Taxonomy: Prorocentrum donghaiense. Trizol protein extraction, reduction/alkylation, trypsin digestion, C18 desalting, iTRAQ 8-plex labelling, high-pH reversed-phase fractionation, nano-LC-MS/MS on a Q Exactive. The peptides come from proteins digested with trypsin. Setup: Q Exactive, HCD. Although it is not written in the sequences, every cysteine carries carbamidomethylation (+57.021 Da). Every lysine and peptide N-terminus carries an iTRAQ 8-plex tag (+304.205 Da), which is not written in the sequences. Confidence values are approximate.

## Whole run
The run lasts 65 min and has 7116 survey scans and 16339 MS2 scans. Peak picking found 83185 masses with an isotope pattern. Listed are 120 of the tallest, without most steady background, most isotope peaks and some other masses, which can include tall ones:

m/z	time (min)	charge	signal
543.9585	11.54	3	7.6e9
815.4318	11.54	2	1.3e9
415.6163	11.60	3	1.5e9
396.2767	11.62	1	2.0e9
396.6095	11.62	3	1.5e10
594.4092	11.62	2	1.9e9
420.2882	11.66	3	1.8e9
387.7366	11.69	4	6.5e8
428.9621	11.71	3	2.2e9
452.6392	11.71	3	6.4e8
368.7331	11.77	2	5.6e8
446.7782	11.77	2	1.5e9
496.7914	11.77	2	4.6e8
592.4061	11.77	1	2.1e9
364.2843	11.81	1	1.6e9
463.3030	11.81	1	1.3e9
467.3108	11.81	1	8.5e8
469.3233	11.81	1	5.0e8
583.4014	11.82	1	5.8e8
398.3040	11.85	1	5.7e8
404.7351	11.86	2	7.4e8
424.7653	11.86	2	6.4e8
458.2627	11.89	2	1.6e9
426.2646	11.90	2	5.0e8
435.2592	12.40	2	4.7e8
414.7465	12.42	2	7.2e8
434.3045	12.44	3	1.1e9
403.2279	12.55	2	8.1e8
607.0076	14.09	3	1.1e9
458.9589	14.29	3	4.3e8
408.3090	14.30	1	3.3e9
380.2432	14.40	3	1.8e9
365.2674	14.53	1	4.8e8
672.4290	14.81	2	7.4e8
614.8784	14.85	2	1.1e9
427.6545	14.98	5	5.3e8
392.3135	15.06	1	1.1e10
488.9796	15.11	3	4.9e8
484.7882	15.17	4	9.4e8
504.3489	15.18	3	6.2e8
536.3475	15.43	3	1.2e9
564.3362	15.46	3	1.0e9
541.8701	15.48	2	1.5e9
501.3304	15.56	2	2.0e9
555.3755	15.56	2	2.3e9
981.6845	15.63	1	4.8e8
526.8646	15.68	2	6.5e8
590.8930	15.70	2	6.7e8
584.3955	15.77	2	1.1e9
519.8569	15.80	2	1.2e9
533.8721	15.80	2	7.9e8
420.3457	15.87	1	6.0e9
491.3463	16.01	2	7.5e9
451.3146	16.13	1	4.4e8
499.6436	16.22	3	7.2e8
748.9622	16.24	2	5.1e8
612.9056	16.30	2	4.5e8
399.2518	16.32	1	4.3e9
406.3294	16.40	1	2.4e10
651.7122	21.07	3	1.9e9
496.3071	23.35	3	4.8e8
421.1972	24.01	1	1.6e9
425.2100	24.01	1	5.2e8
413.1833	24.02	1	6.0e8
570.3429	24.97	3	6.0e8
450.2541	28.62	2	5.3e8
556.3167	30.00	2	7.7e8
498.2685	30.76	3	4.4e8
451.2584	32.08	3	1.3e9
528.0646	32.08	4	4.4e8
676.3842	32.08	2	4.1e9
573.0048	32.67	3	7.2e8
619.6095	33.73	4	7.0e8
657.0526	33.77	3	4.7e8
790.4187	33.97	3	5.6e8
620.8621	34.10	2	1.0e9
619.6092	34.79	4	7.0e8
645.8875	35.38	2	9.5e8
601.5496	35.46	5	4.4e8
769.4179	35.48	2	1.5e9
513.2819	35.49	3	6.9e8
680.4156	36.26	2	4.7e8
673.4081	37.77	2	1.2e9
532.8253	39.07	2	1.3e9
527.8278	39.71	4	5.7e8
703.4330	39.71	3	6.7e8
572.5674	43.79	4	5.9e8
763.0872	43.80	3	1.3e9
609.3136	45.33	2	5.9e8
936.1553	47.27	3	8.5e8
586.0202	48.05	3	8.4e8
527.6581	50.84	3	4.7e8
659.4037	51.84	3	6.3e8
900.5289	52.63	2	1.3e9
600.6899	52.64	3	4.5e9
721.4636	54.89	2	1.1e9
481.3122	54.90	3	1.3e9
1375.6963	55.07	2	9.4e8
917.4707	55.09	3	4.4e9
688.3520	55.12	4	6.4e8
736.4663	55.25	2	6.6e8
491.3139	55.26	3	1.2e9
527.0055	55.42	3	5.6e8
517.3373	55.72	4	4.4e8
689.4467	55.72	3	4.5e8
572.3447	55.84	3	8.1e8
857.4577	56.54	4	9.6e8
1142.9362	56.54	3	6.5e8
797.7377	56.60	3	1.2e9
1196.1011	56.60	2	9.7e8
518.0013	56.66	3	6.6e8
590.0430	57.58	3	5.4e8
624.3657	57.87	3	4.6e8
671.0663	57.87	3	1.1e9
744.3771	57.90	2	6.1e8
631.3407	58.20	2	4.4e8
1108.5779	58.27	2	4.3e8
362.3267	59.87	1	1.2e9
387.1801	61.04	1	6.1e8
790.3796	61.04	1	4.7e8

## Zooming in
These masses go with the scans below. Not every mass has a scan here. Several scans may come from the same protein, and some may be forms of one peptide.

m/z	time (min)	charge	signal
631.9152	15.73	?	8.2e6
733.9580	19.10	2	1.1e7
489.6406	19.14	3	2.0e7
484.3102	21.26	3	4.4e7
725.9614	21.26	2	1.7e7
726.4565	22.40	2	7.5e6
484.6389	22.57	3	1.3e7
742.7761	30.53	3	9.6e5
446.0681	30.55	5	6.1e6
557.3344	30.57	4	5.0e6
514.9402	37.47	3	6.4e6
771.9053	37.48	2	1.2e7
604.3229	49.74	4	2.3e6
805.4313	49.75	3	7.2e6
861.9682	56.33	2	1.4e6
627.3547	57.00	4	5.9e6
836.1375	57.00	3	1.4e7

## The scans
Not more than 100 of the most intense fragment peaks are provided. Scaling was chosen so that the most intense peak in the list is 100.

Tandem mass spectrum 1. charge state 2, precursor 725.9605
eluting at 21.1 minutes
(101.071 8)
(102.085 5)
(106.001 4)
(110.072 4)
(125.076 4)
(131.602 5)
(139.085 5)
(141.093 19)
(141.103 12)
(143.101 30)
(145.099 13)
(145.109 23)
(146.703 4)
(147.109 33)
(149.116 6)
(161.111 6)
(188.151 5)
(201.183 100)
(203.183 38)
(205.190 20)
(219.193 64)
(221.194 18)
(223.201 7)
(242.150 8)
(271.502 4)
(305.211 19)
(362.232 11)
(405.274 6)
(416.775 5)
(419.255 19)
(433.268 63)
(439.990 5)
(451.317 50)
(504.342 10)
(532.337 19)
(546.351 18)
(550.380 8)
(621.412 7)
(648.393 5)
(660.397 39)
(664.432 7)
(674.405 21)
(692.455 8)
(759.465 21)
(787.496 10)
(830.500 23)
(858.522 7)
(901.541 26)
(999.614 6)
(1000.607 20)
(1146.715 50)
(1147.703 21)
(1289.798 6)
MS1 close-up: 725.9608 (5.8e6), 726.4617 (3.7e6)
ID: GGLQVAAVK (0.99)
Protein: Uncharacterized protein (PCOR1329_LOCUS73944, A0ABN9XB22, Prorocentrum cordatum)
Fragment assignments: 101.071 -> imm(Q), 242.150 -> int(VAA), 305.211 -> cleaved tag, 362.232 -> b1, 419.255 -> b2, 451.317 -> y1, 504.342 -> a3, 532.337 -> b3, 550.380 -> y2, 621.412 -> y3, 660.397 -> b4, 692.455 -> y4, 759.465 -> b5, 830.500 -> b6, 901.541 -> b7, 1000.607 -> b8

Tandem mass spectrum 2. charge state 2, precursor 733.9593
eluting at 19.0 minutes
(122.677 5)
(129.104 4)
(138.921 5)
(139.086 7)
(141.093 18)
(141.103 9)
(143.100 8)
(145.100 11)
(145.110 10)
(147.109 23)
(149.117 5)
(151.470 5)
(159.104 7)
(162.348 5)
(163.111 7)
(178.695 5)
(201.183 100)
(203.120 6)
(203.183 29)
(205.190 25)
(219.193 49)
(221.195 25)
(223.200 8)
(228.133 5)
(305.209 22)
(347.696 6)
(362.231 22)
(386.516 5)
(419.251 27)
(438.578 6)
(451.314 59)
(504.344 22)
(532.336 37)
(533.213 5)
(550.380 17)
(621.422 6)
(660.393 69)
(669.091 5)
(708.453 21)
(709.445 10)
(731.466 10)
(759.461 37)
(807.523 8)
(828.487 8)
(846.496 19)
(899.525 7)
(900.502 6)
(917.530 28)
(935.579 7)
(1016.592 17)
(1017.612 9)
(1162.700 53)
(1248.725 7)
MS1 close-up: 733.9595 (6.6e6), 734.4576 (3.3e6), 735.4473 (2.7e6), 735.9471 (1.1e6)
ID: GGLNISAVK (0.98)
Protein: a variant or close relative of Uncharacterized protein (PCOR1329_LOCUS73944, A0ABN9XB22, Prorocentrum cordatum)
Fragment assignments: 305.209 -> cleaved tag, 362.231 -> b1, 419.251 -> b2, 451.314 -> y1, 504.344 -> a3, 532.336 -> b3, 550.380 -> y2, 621.422 -> y3, 708.453 -> y4, 731.466 -> a5, 759.461 -> b5, 828.487 -> b6-H2O, 846.496 -> b6, 899.525 -> b7-H2O, 900.502 -> b7-NH3, 917.530 -> b7, 935.579 -> y6, 1016.592 -> b8

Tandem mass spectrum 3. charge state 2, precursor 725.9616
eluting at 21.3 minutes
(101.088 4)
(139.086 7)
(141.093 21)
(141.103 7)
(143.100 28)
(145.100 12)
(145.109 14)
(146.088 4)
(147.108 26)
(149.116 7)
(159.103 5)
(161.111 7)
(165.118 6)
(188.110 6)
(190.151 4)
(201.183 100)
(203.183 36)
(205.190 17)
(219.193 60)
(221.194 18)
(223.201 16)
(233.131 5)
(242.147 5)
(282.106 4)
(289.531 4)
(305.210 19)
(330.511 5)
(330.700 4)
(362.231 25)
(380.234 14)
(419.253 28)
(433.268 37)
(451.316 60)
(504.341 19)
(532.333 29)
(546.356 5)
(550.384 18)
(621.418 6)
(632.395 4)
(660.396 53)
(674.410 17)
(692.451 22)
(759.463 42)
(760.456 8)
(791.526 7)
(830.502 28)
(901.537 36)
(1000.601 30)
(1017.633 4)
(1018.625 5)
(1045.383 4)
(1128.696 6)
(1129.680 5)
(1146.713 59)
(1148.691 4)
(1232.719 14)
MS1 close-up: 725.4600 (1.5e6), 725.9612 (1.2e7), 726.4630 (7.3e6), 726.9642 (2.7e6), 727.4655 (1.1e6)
The same precursor as scan 1 and at about the same time. The peaks in common include scan 1's b5, b6, b7, b8, y1, y2, y3 and y4.
ID: GGLQVAAVK (0.99)
Protein: Uncharacterized protein (PCOR1329_LOCUS73944, A0ABN9XB22, Prorocentrum cordatum)
Fragment assignments: 242.147 -> int(VAA), 305.210 -> cleaved tag, 362.231 -> b1, 419.253 -> b2, 451.316 -> y1, 504.341 -> a3, 532.333 -> b3, 550.384 -> y2, 621.418 -> y3, 660.396 -> b4, 692.451 -> y4, 759.463 -> b5, 791.526 -> y5, 830.502 -> b6, 901.537 -> b7, 1000.601 -> b8

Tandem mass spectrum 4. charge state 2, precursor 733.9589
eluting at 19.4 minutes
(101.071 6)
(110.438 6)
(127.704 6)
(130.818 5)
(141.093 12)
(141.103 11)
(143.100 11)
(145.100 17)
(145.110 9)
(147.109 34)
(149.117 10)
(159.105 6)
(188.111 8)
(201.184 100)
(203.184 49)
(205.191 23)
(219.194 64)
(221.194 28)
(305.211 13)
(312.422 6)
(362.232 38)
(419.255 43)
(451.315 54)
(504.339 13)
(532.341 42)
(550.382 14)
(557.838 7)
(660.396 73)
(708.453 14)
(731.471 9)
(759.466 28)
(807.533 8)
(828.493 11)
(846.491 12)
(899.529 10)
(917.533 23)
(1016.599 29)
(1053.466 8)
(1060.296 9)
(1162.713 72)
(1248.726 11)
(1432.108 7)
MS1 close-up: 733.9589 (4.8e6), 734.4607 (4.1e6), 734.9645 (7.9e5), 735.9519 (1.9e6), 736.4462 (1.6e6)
The same precursor as scan 2 and at about the same time. Shared peaks include scan 2's b3, b5, b6, b7, b8, y1, y2 and y4.
ID: GGLNISAVK (0.95)
Protein: a variant or close relative of Uncharacterized protein (PCOR1329_LOCUS73944, A0ABN9XB22, Prorocentrum cordatum)
Fragment assignments: 305.211 -> cleaved tag, 362.232 -> b1, 419.255 -> b2, 451.315 -> y1, 504.339 -> a3, 532.341 -> b3, 550.382 -> y2, 708.453 -> y4, 731.471 -> a5, 759.466 -> b5, 828.493 -> b6-H2O, 846.491 -> b6, 899.529 -> b7-H2O, 917.533 -> b7, 1016.599 -> b8

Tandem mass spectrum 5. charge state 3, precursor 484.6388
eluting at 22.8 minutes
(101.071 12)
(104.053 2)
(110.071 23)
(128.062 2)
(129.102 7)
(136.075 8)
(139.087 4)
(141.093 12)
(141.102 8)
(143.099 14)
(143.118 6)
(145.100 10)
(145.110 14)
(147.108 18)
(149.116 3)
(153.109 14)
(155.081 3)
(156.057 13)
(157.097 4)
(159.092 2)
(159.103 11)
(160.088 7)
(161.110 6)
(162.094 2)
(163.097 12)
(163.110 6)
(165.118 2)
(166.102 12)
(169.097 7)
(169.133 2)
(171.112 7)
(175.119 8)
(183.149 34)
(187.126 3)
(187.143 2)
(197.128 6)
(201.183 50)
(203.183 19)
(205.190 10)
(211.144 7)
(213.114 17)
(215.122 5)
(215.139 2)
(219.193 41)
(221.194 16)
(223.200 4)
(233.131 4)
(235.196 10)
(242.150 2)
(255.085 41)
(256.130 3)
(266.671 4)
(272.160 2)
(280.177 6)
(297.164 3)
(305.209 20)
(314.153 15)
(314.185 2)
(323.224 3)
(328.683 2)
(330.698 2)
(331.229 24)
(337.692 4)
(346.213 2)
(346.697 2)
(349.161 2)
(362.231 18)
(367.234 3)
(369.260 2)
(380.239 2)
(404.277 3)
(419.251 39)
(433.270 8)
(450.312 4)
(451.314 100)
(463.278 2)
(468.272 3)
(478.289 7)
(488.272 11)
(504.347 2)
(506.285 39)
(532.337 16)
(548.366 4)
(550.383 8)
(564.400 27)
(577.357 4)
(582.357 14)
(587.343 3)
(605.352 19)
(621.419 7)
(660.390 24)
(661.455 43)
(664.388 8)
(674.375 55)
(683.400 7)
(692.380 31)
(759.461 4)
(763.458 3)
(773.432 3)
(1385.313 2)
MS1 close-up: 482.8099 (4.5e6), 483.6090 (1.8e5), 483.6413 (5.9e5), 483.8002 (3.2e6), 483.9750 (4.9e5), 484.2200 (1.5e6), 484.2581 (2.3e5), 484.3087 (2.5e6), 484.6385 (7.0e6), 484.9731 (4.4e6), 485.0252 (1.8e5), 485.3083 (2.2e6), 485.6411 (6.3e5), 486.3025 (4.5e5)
ID: GGSVSVPLK (0.98)
Protein: N-acylneuraminate cytidylyltransferase (PCOR1329_LOCUS29258, A0ABN9SF44, Prorocentrum cordatum)
Fragment assignments: 305.209 -> cleaved tag, 331.229 -> y3++, 362.231 -> b1, 419.251 -> b2, 451.314 -> y1, 478.289 -> a3, 488.272 -> b3-H2O, 506.285 -> b3, 564.400 -> y2, 577.357 -> a4, 587.343 -> b4-H2O, 605.352 -> b4, 661.455 -> y3, 664.388 -> a5, 674.375 -> b5-H2O, 692.380 -> b5, 773.432 -> b6-H2O

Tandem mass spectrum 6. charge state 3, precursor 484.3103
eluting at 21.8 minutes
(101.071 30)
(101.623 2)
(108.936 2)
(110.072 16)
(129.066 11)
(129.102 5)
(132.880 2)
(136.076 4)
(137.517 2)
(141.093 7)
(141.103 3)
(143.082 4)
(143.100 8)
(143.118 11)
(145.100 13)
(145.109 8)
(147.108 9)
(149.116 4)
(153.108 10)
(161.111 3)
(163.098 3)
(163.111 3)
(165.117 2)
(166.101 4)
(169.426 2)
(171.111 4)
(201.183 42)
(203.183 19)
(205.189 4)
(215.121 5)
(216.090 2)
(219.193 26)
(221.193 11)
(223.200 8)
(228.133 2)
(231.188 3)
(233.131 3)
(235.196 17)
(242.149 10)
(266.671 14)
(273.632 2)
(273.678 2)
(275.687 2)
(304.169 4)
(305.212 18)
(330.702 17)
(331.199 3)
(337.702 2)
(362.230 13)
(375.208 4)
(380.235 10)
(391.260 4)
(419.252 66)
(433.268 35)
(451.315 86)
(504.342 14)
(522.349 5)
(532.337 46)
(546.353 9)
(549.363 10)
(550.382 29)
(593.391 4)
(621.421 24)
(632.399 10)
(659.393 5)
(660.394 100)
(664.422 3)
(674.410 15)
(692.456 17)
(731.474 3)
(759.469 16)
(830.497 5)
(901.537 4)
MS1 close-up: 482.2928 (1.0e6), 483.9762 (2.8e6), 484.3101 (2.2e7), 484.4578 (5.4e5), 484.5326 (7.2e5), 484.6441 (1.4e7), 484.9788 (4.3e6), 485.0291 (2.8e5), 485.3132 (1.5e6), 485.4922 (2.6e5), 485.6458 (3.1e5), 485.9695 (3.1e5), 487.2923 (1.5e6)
Same neutral mass as scan 3, at another charge and at about the same time. Recurring here: scan 3's b4, b5, b6, b7, y1, y2, y3 and y4.
ID: GGLQVAAVK (0.99)
Protein: Uncharacterized protein (PCOR1329_LOCUS73944, A0ABN9XB22, Prorocentrum cordatum)
Fragment assignments: 101.071 -> imm(Q), 143.082 -> int(AA), 143.118 -> int(GL-CO), 171.111 -> int(GL), 228.133 -> int(QV), 242.149 -> int(LQ), 305.212 -> cleaved tag, 362.230 -> b1, 391.260 -> a2, 419.252 -> b2, 451.315 -> y1, 504.342 -> a3, 532.337 -> b3, 550.382 -> y2, 621.421 -> y3, 632.399 -> a4, 660.394 -> b4, 692.456 -> y4, 759.469 -> b5, 830.497 -> b6, 901.537 -> b7

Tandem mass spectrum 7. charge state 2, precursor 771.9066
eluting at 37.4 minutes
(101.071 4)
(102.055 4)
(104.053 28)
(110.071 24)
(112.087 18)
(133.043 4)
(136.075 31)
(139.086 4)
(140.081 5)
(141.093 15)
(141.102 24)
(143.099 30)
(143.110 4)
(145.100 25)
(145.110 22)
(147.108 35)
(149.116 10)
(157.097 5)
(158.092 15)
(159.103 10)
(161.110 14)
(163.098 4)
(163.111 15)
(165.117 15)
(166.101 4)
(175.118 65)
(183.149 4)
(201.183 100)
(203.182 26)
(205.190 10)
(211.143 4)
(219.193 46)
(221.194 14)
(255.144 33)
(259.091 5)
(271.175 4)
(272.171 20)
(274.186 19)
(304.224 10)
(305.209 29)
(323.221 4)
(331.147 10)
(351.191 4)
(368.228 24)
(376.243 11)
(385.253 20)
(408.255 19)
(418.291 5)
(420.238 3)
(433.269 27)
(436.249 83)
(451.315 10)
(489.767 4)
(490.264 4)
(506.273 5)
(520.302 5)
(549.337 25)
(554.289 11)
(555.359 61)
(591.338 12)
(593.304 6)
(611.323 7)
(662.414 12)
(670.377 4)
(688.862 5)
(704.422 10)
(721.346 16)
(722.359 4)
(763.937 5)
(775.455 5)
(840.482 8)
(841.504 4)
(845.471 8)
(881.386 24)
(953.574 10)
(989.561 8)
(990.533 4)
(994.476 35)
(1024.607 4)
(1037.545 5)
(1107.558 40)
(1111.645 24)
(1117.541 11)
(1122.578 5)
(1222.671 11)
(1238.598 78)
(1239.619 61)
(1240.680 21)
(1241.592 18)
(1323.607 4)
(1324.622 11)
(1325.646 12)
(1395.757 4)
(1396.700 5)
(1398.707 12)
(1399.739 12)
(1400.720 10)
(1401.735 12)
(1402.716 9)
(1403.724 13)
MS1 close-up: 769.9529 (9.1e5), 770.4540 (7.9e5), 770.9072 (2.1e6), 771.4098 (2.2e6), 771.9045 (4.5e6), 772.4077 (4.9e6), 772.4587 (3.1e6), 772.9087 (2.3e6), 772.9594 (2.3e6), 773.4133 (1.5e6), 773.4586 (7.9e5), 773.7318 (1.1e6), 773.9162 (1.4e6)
ID: MILCGASAYPR (0.99)
Protein: Serine hydroxymethyltransferase (PCOR1329_LOCUS19714, A0ABN9RD96, Prorocentrum cordatum)
Fragment assignments: 104.053 -> imm(M), 112.087 -> imm(R-NH3), 133.043 -> imm(C(cam)), 136.075 -> imm(Y), 158.092 -> y1-NH3, 175.118 -> y1, 255.144 -> y2-NH3, 272.171 -> y2, 408.255 -> a1, 436.249 -> b1, 506.273 -> y4, 549.337 -> b2, 554.289 -> y10++, 593.304 -> y5, 662.414 -> b3, 881.386 -> y8, 994.476 -> y9, 1037.545 -> b7, 1107.558 -> y10

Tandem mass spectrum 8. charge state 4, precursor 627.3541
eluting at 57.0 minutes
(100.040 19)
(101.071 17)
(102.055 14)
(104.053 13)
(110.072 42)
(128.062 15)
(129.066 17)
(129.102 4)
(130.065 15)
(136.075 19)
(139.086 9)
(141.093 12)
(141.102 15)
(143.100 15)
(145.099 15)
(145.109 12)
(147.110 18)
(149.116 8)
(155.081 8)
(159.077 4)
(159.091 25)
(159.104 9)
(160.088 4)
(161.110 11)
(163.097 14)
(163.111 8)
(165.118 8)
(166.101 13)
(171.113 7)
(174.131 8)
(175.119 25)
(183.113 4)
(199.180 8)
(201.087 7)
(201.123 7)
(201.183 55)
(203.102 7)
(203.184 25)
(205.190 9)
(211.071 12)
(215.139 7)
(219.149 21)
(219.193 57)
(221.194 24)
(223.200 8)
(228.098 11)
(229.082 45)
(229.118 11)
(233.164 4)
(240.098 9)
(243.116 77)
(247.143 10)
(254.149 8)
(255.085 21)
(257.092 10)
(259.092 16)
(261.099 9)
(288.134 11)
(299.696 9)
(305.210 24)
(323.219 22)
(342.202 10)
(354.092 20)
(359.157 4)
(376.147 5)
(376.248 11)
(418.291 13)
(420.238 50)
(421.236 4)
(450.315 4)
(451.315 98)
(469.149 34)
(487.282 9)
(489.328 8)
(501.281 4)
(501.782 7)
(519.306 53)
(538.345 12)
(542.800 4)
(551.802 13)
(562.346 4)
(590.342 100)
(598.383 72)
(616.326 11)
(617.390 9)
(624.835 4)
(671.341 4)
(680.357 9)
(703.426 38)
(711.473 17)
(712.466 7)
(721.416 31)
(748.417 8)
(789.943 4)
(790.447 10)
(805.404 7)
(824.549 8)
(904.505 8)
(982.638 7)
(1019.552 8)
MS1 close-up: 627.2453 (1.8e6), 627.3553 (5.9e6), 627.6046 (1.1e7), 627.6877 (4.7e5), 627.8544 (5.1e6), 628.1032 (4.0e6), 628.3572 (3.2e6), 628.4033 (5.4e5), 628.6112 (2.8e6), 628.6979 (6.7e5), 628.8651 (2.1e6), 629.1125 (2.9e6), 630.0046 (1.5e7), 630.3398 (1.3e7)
ID: DVALSGTATEQFGTLLFK (0.99)
Protein: Serine-threonine kinase receptor-associated protein (PCOR1329_LOCUS68983, A0ABN9WSL4, Prorocentrum cordatum)
Fragment assignments: 101.071 -> imm(Q), 102.055 -> imm(E), 299.696 -> y2++, 305.210 -> cleaved tag, 359.157 -> int(TEQ), 420.238 -> b1, 451.315 -> y1, 519.306 -> b2, 562.346 -> a3, 590.342 -> b3, 598.383 -> y2, 703.426 -> b4, 711.473 -> y3, 824.549 -> y4

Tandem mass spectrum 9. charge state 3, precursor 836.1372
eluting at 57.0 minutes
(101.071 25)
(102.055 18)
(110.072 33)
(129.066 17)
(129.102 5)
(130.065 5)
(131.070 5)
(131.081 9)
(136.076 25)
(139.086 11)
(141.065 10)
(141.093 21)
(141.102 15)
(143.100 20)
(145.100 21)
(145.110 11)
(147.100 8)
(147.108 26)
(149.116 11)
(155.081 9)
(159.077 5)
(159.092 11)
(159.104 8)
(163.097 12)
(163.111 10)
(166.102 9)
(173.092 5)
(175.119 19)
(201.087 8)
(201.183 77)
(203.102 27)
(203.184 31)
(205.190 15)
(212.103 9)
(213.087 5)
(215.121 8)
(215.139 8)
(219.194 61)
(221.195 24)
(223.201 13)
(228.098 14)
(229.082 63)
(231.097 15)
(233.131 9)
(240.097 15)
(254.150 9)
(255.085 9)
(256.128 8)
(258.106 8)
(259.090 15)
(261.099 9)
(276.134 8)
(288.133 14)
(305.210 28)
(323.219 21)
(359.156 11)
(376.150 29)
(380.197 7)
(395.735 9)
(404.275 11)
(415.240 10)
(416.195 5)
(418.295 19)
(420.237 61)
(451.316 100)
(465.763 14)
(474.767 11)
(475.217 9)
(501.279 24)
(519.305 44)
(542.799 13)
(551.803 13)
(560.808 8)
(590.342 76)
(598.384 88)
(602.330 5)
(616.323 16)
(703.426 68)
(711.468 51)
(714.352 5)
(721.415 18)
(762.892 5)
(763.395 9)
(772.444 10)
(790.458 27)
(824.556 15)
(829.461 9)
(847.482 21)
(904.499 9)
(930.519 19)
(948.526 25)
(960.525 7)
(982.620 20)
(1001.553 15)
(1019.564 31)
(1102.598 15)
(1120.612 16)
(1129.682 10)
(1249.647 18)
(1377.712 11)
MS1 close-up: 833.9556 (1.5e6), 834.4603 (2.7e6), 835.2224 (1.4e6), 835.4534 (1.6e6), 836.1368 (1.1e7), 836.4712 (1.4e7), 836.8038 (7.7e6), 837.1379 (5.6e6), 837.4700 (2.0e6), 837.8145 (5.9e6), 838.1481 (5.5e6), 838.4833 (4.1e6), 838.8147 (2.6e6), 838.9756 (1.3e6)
Same neutral mass as scan 8, in a different charge state and at about the same time. The peaks in common include scan 8's b1, b2, b3, b4, y1, y2, y3 and y4.
ID: DVALSGTATEQFGTLLFK (0.99)
Protein: Serine-threonine kinase receptor-associated protein (PCOR1329_LOCUS68983, A0ABN9WSL4, Prorocentrum cordatum)
Fragment assignments: 101.071 -> imm(Q), 102.055 -> imm(E), 305.210 -> cleaved tag, 359.156 -> int(TEQ), 420.237 -> b1, 451.316 -> y1, 519.305 -> b2, 590.342 -> b3, 598.384 -> y2, 703.426 -> b4, 711.468 -> y3, 772.444 -> b5-H2O, 790.458 -> b5, 824.556 -> y4, 829.461 -> b6-H2O, 847.482 -> b6, 930.519 -> b7-H2O, 948.526 -> b7, 982.620 -> y6, 1001.553 -> b8-H2O, 1019.564 -> b8, 1102.598 -> b9-H2O, 1120.612 -> b9, 1129.682 -> y7, 1249.647 -> b10, 1377.712 -> b11

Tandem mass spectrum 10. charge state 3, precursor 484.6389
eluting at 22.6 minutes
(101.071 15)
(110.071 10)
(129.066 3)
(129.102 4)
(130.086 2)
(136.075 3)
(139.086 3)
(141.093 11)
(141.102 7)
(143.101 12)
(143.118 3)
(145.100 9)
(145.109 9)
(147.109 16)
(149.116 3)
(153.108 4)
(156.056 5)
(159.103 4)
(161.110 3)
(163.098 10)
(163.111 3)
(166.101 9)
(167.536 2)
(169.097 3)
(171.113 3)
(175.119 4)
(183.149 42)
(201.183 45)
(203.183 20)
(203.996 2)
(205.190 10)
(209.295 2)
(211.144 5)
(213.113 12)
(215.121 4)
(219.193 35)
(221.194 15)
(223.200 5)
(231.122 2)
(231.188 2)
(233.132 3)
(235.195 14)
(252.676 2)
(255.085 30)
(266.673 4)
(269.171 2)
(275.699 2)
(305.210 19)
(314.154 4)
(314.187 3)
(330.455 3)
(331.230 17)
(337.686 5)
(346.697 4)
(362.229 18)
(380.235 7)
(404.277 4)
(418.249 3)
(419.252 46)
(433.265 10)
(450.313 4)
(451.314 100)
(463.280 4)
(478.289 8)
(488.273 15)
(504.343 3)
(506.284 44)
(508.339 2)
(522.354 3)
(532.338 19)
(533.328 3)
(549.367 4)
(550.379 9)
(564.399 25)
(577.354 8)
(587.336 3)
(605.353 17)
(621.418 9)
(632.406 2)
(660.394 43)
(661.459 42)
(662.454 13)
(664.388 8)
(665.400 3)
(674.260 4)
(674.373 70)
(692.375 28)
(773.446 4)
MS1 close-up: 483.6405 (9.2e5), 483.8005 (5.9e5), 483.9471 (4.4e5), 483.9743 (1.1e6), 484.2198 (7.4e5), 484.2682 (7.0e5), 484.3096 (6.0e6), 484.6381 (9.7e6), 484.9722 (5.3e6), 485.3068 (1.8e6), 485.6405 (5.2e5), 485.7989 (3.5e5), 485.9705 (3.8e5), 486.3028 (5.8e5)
Same precursor as scan 5 and at about the same time. Recurring here: scan 5's b2, b3, b4, b5, y1, y2, y3 and y3++.
ID: GGSVSVPLK (0.98)
Protein: N-acylneuraminate cytidylyltransferase (PCOR1329_LOCUS29258, A0ABN9SF44, Prorocentrum cordatum)
Fragment assignments: 183.149 -> int(PL-CO), 211.144 -> int(PL), 305.210 -> cleaved tag, 331.230 -> y3++, 362.229 -> b1, 419.252 -> b2, 451.314 -> y1, 478.289 -> a3, 488.273 -> b3-H2O, 506.284 -> b3, 564.399 -> y2, 577.354 -> a4, 587.336 -> b4-H2O, 605.353 -> b4, 661.459 -> y3, 664.388 -> a5, 674.373 -> b5-H2O, 692.375 -> b5, 773.446 -> b6-H2O

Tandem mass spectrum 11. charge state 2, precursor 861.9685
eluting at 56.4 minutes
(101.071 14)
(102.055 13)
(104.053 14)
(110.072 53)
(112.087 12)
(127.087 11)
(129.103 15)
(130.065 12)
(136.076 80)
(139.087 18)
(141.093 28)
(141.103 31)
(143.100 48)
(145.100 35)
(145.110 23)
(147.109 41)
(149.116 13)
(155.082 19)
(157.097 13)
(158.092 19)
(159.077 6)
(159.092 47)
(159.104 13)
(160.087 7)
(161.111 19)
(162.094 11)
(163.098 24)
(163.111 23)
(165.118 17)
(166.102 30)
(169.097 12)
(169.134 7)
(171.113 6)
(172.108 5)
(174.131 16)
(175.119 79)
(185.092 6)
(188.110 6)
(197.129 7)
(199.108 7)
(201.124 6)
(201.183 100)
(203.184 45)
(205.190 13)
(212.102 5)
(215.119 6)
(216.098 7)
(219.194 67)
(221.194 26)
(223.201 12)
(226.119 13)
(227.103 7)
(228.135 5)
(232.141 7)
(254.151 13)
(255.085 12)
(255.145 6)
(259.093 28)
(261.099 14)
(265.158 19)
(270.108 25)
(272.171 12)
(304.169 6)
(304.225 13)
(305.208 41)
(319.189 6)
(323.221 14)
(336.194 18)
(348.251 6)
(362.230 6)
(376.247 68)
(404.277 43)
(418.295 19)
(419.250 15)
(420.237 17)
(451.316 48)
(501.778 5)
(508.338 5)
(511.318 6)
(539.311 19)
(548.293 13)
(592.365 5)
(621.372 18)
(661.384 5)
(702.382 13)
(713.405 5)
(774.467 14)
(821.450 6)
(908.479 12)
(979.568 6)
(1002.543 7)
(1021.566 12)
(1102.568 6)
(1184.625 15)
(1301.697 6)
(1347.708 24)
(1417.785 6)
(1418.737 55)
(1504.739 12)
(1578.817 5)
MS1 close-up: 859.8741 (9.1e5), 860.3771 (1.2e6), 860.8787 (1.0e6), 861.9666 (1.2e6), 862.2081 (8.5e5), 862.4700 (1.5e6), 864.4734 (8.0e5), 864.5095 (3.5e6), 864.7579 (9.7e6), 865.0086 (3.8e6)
ID: AYYLSAEYLIGR (0.99)
Protein: Alpha-1,4 glucan phosphorylase (PCOR1329_LOCUS20764, A0ABN9RHF7, Prorocentrum cordatum)
Fragment assignments: 102.055 -> imm(E), 112.087 -> imm(R-NH3), 136.076 -> imm(Y), 158.092 -> y1-NH3, 175.119 -> y1, 232.141 -> y2, 348.251 -> a1, 376.247 -> b1, 511.318 -> a2, 539.311 -> b2, 621.372 -> y5, 702.382 -> b3, 821.450 -> y7, 908.479 -> y8, 1021.566 -> y9, 1102.568 -> b7, 1184.625 -> y10, 1347.708 -> y11

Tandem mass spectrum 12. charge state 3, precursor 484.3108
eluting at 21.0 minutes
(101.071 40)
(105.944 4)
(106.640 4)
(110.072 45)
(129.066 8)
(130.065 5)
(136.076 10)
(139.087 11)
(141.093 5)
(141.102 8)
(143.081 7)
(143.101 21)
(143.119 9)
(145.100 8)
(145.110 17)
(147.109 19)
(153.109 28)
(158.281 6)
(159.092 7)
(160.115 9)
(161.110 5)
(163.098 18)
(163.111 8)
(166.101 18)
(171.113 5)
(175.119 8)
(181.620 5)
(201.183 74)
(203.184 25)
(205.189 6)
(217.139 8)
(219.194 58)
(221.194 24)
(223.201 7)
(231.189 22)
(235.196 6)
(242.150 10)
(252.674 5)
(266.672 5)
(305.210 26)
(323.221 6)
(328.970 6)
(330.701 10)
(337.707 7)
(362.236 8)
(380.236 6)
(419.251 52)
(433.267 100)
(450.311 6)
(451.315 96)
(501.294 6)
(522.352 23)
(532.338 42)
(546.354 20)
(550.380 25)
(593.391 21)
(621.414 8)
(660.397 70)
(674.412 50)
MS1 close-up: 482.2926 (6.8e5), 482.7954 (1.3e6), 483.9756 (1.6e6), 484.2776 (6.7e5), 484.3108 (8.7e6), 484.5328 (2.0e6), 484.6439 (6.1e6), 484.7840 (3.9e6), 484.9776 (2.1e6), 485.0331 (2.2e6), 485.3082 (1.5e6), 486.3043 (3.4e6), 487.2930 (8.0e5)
Same precursor as scan 6. Shared peaks include scan 6's b1, b2, b3, b4, y1, y2 and y3.
ID: GGLQVAAVK (0.99)
Protein: Uncharacterized protein (PCOR1329_LOCUS73944, A0ABN9XB22, Prorocentrum cordatum)
Fragment assignments: 101.071 -> imm(Q), 242.150 -> int(VAA), 305.210 -> cleaved tag, 362.236 -> b1, 419.251 -> b2, 451.315 -> y1, 532.338 -> b3, 550.380 -> y2, 621.414 -> y3, 660.397 -> b4

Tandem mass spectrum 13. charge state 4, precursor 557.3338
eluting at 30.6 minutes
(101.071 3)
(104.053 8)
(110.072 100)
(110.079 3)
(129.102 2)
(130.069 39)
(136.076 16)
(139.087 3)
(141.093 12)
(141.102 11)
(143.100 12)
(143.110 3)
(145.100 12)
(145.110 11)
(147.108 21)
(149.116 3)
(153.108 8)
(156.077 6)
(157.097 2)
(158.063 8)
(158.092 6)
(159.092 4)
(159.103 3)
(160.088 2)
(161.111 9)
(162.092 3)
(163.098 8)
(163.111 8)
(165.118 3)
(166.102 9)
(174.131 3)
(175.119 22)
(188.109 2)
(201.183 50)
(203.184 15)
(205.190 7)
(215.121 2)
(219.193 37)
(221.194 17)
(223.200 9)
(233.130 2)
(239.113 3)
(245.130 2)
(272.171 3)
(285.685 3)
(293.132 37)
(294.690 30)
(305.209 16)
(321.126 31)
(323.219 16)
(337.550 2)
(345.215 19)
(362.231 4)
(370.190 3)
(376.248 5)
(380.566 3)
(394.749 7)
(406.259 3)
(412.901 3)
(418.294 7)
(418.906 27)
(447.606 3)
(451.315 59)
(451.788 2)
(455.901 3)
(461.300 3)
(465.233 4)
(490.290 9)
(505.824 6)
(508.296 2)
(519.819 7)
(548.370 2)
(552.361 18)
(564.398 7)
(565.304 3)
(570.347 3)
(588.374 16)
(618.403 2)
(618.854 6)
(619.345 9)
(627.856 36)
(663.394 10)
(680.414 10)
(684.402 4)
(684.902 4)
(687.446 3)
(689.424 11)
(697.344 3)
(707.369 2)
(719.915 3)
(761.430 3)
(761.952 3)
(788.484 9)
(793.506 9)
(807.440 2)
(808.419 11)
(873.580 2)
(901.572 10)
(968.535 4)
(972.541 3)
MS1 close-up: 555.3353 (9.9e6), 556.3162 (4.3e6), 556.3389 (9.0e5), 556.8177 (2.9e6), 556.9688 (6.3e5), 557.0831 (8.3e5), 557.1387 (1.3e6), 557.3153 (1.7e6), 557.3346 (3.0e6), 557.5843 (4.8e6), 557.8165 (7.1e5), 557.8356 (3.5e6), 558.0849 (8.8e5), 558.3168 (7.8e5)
ID: RLDVLHTDIATVHK (0.98)
Protein: Uncharacterized protein (PCOR1329_LOCUS9937, A0ABN9QFL9, Prorocentrum cordatum)
Fragment assignments: 110.072 -> imm(H), 294.690 -> y2++, 305.209 -> cleaved tag, 345.215 -> b3++, 380.566 -> b7+++, 394.749 -> b4++, 418.906 -> b8+++, 451.315 -> y1, 519.819 -> b6++, 570.347 -> b7++, 588.374 -> y2, 618.854 -> b8-H2O++, 619.345 -> b8-NH3++, 627.856 -> b8++, 684.402 -> b9++, 684.902 -> b9++ iso1, 687.446 -> y3, 689.424 -> b3, 719.915 -> b10++, 761.430 -> b11-H2O++, 788.484 -> b4, 873.580 -> a5, 901.572 -> b5

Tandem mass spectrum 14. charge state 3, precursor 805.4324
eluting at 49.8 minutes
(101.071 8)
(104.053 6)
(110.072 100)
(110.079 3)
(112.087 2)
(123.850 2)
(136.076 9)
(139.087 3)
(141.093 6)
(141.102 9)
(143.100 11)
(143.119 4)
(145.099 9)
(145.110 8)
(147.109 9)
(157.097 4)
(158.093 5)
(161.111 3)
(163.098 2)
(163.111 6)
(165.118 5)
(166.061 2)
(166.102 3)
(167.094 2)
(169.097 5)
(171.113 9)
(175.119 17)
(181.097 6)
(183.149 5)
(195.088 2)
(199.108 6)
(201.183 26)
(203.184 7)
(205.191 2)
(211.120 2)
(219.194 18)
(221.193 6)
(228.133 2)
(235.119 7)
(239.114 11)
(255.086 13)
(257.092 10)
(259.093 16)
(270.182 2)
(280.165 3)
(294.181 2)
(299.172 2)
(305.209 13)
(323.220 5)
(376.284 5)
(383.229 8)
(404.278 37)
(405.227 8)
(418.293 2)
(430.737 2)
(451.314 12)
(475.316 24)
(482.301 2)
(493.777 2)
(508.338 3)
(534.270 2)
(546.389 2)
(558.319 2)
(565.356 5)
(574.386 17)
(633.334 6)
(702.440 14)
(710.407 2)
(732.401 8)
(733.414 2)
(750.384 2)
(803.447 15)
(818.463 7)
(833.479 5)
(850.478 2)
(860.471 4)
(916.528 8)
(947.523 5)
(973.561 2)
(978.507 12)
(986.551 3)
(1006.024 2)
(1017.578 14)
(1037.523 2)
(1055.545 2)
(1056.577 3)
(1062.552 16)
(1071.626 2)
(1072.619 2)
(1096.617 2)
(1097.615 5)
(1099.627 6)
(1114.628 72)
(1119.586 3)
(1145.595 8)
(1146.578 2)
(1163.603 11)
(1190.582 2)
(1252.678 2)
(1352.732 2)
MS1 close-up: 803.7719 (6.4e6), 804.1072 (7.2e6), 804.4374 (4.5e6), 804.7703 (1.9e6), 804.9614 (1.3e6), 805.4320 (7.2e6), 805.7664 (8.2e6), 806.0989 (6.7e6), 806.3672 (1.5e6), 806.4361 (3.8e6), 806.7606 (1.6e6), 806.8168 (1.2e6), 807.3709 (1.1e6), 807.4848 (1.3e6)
ID: VAVQMNDTHPTIAVVEVMR (0.99)
Protein: Alpha-1,4 glucan phosphorylase (PCOR1329_LOCUS20764, A0ABN9RHF7, Prorocentrum cordatum)
Fragment assignments: 101.071 -> imm(Q), 104.053 -> imm(M), 110.072 -> imm(H), 112.087 -> imm(R-NH3), 143.119 -> int(AV-CO), 158.093 -> y1-NH3, 171.113 -> int(AV), 175.119 -> y1, 181.097 -> int(PT-H2O), 199.108 -> int(PT), 211.120 -> int(TH-CO), 228.133 -> int(VQ), 235.119 -> int(HP), 239.114 -> int(TH), 270.182 -> int(AVV), 299.172 -> int(AVQ), 305.209 -> cleaved tag, 376.284 -> a1, 383.229 -> int(PTIA), 404.278 -> b1, 405.227 -> y3, 475.316 -> b2, 534.270 -> y4, 546.389 -> a3, 574.386 -> b3, 633.334 -> y5, 702.440 -> b4, 732.401 -> y6, 803.447 -> y7, 833.479 -> b5, 916.528 -> y8, 947.523 -> b6, 1006.024 -> y18++, 1017.578 -> y9, 1062.552 -> b7, 1096.617 -> y10-H2O, 1097.615 -> y10-NH3, 1114.628 -> y10, 1145.595 -> b8-H2O, 1146.578 -> b8-NH3, 1163.603 -> b8, 1352.732 -> y12

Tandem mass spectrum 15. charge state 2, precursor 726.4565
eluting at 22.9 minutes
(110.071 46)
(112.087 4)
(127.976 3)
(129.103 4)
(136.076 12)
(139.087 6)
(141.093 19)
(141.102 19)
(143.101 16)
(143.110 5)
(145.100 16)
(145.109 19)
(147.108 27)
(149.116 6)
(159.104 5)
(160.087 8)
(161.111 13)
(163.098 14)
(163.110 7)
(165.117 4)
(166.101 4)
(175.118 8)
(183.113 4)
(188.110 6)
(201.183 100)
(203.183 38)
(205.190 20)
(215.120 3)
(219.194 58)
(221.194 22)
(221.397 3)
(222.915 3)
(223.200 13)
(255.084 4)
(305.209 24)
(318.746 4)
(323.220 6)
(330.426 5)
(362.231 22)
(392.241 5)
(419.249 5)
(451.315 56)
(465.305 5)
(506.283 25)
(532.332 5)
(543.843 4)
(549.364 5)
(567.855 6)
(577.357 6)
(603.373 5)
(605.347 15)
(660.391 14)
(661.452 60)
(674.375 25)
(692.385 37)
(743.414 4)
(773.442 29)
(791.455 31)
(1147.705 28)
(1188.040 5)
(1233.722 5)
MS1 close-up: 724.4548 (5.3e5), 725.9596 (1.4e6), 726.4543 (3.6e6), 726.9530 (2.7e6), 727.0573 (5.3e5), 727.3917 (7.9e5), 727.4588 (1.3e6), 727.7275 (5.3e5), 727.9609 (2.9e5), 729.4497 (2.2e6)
The same neutral mass as scan 10, in a different charge state and at about the same time. Recurring here: that scan's b1, b2, b3, b4, b5, y1 and y3.
ID: GGSVSVPLK (0.90)
Protein: N-acylneuraminate cytidylyltransferase (PCOR1329_LOCUS29258, A0ABN9SF44, Prorocentrum cordatum)
Fragment assignments: 305.209 -> cleaved tag, 362.231 -> b1, 419.249 -> b2, 451.315 -> y1, 465.305 -> y6-NH3++, 506.283 -> b3, 577.357 -> a4, 605.347 -> b4, 661.452 -> y3, 674.375 -> b5-H2O, 692.385 -> b5, 773.442 -> b6-H2O, 791.455 -> b6

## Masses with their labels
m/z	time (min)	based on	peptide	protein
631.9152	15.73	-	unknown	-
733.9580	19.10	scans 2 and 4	GGLNISAVK	a variant or close relative of Uncharacterized protein (A0ABN9XB22)
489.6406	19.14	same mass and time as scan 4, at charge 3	GGLNISAVK	a variant or close relative of Uncharacterized protein (A0ABN9XB22)
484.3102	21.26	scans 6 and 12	GGLQVAAVK	Uncharacterized protein (A0ABN9XB22)
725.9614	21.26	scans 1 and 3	GGLQVAAVK	Uncharacterized protein (A0ABN9XB22)
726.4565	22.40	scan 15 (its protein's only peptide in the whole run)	GGSVSVPLK	N-acylneuraminate cytidylyltransferase (A0ABN9SF44) (rests on one peptide)
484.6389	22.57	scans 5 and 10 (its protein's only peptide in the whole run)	GGSVSVPLK	N-acylneuraminate cytidylyltransferase (A0ABN9SF44) (rests on one peptide)
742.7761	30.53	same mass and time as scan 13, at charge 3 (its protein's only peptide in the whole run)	RLDVLHTDIATVHK	Uncharacterized protein (A0ABN9QFL9) (rests on one peptide)
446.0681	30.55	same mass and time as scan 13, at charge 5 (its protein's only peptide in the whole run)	RLDVLHTDIATVHK	Uncharacterized protein (A0ABN9QFL9) (rests on one peptide)
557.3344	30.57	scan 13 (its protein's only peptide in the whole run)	RLDVLHTDIATVHK	Uncharacterized protein (A0ABN9QFL9) (rests on one peptide)
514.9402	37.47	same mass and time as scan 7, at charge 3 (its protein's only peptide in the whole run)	MILCGASAYPR	Serine hydroxymethyltransferase (A0ABN9RD96) (rests on one peptide)
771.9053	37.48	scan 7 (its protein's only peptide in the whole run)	MILCGASAYPR	Serine hydroxymethyltransferase (A0ABN9RD96) (rests on one peptide)
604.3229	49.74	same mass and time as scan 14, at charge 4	VAVQMNDTHPTIAVVEVMR	Alpha-1,4 glucan phosphorylase (A0ABN9RHF7)
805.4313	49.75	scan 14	VAVQMNDTHPTIAVVEVMR	Alpha-1,4 glucan phosphorylase (A0ABN9RHF7)
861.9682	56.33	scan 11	AYYLSAEYLIGR	Alpha-1,4 glucan phosphorylase (A0ABN9RHF7)
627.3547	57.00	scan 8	DVALSGTATEQFGTLLFK	Serine-threonine kinase receptor-associated protein (A0ABN9WSL4)
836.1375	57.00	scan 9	DVALSGTATEQFGTLLFK	Serine-threonine kinase receptor-associated protein (A0ABN9WSL4)

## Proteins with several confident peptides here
- Scans 1, 2, 3, 4, 6 and 12: 2 peptides of Uncharacterized protein (PCOR1329_LOCUS73944, A0ABN9XB22, Prorocentrum cordatum) or of its close relatives.
- Scans 11 and 14: 2 peptides of Alpha-1,4 glucan phosphorylase (PCOR1329_LOCUS20764, A0ABN9RHF7, Prorocentrum cordatum). These scans cover residues 104-115 and 353-371 of its 854 residues.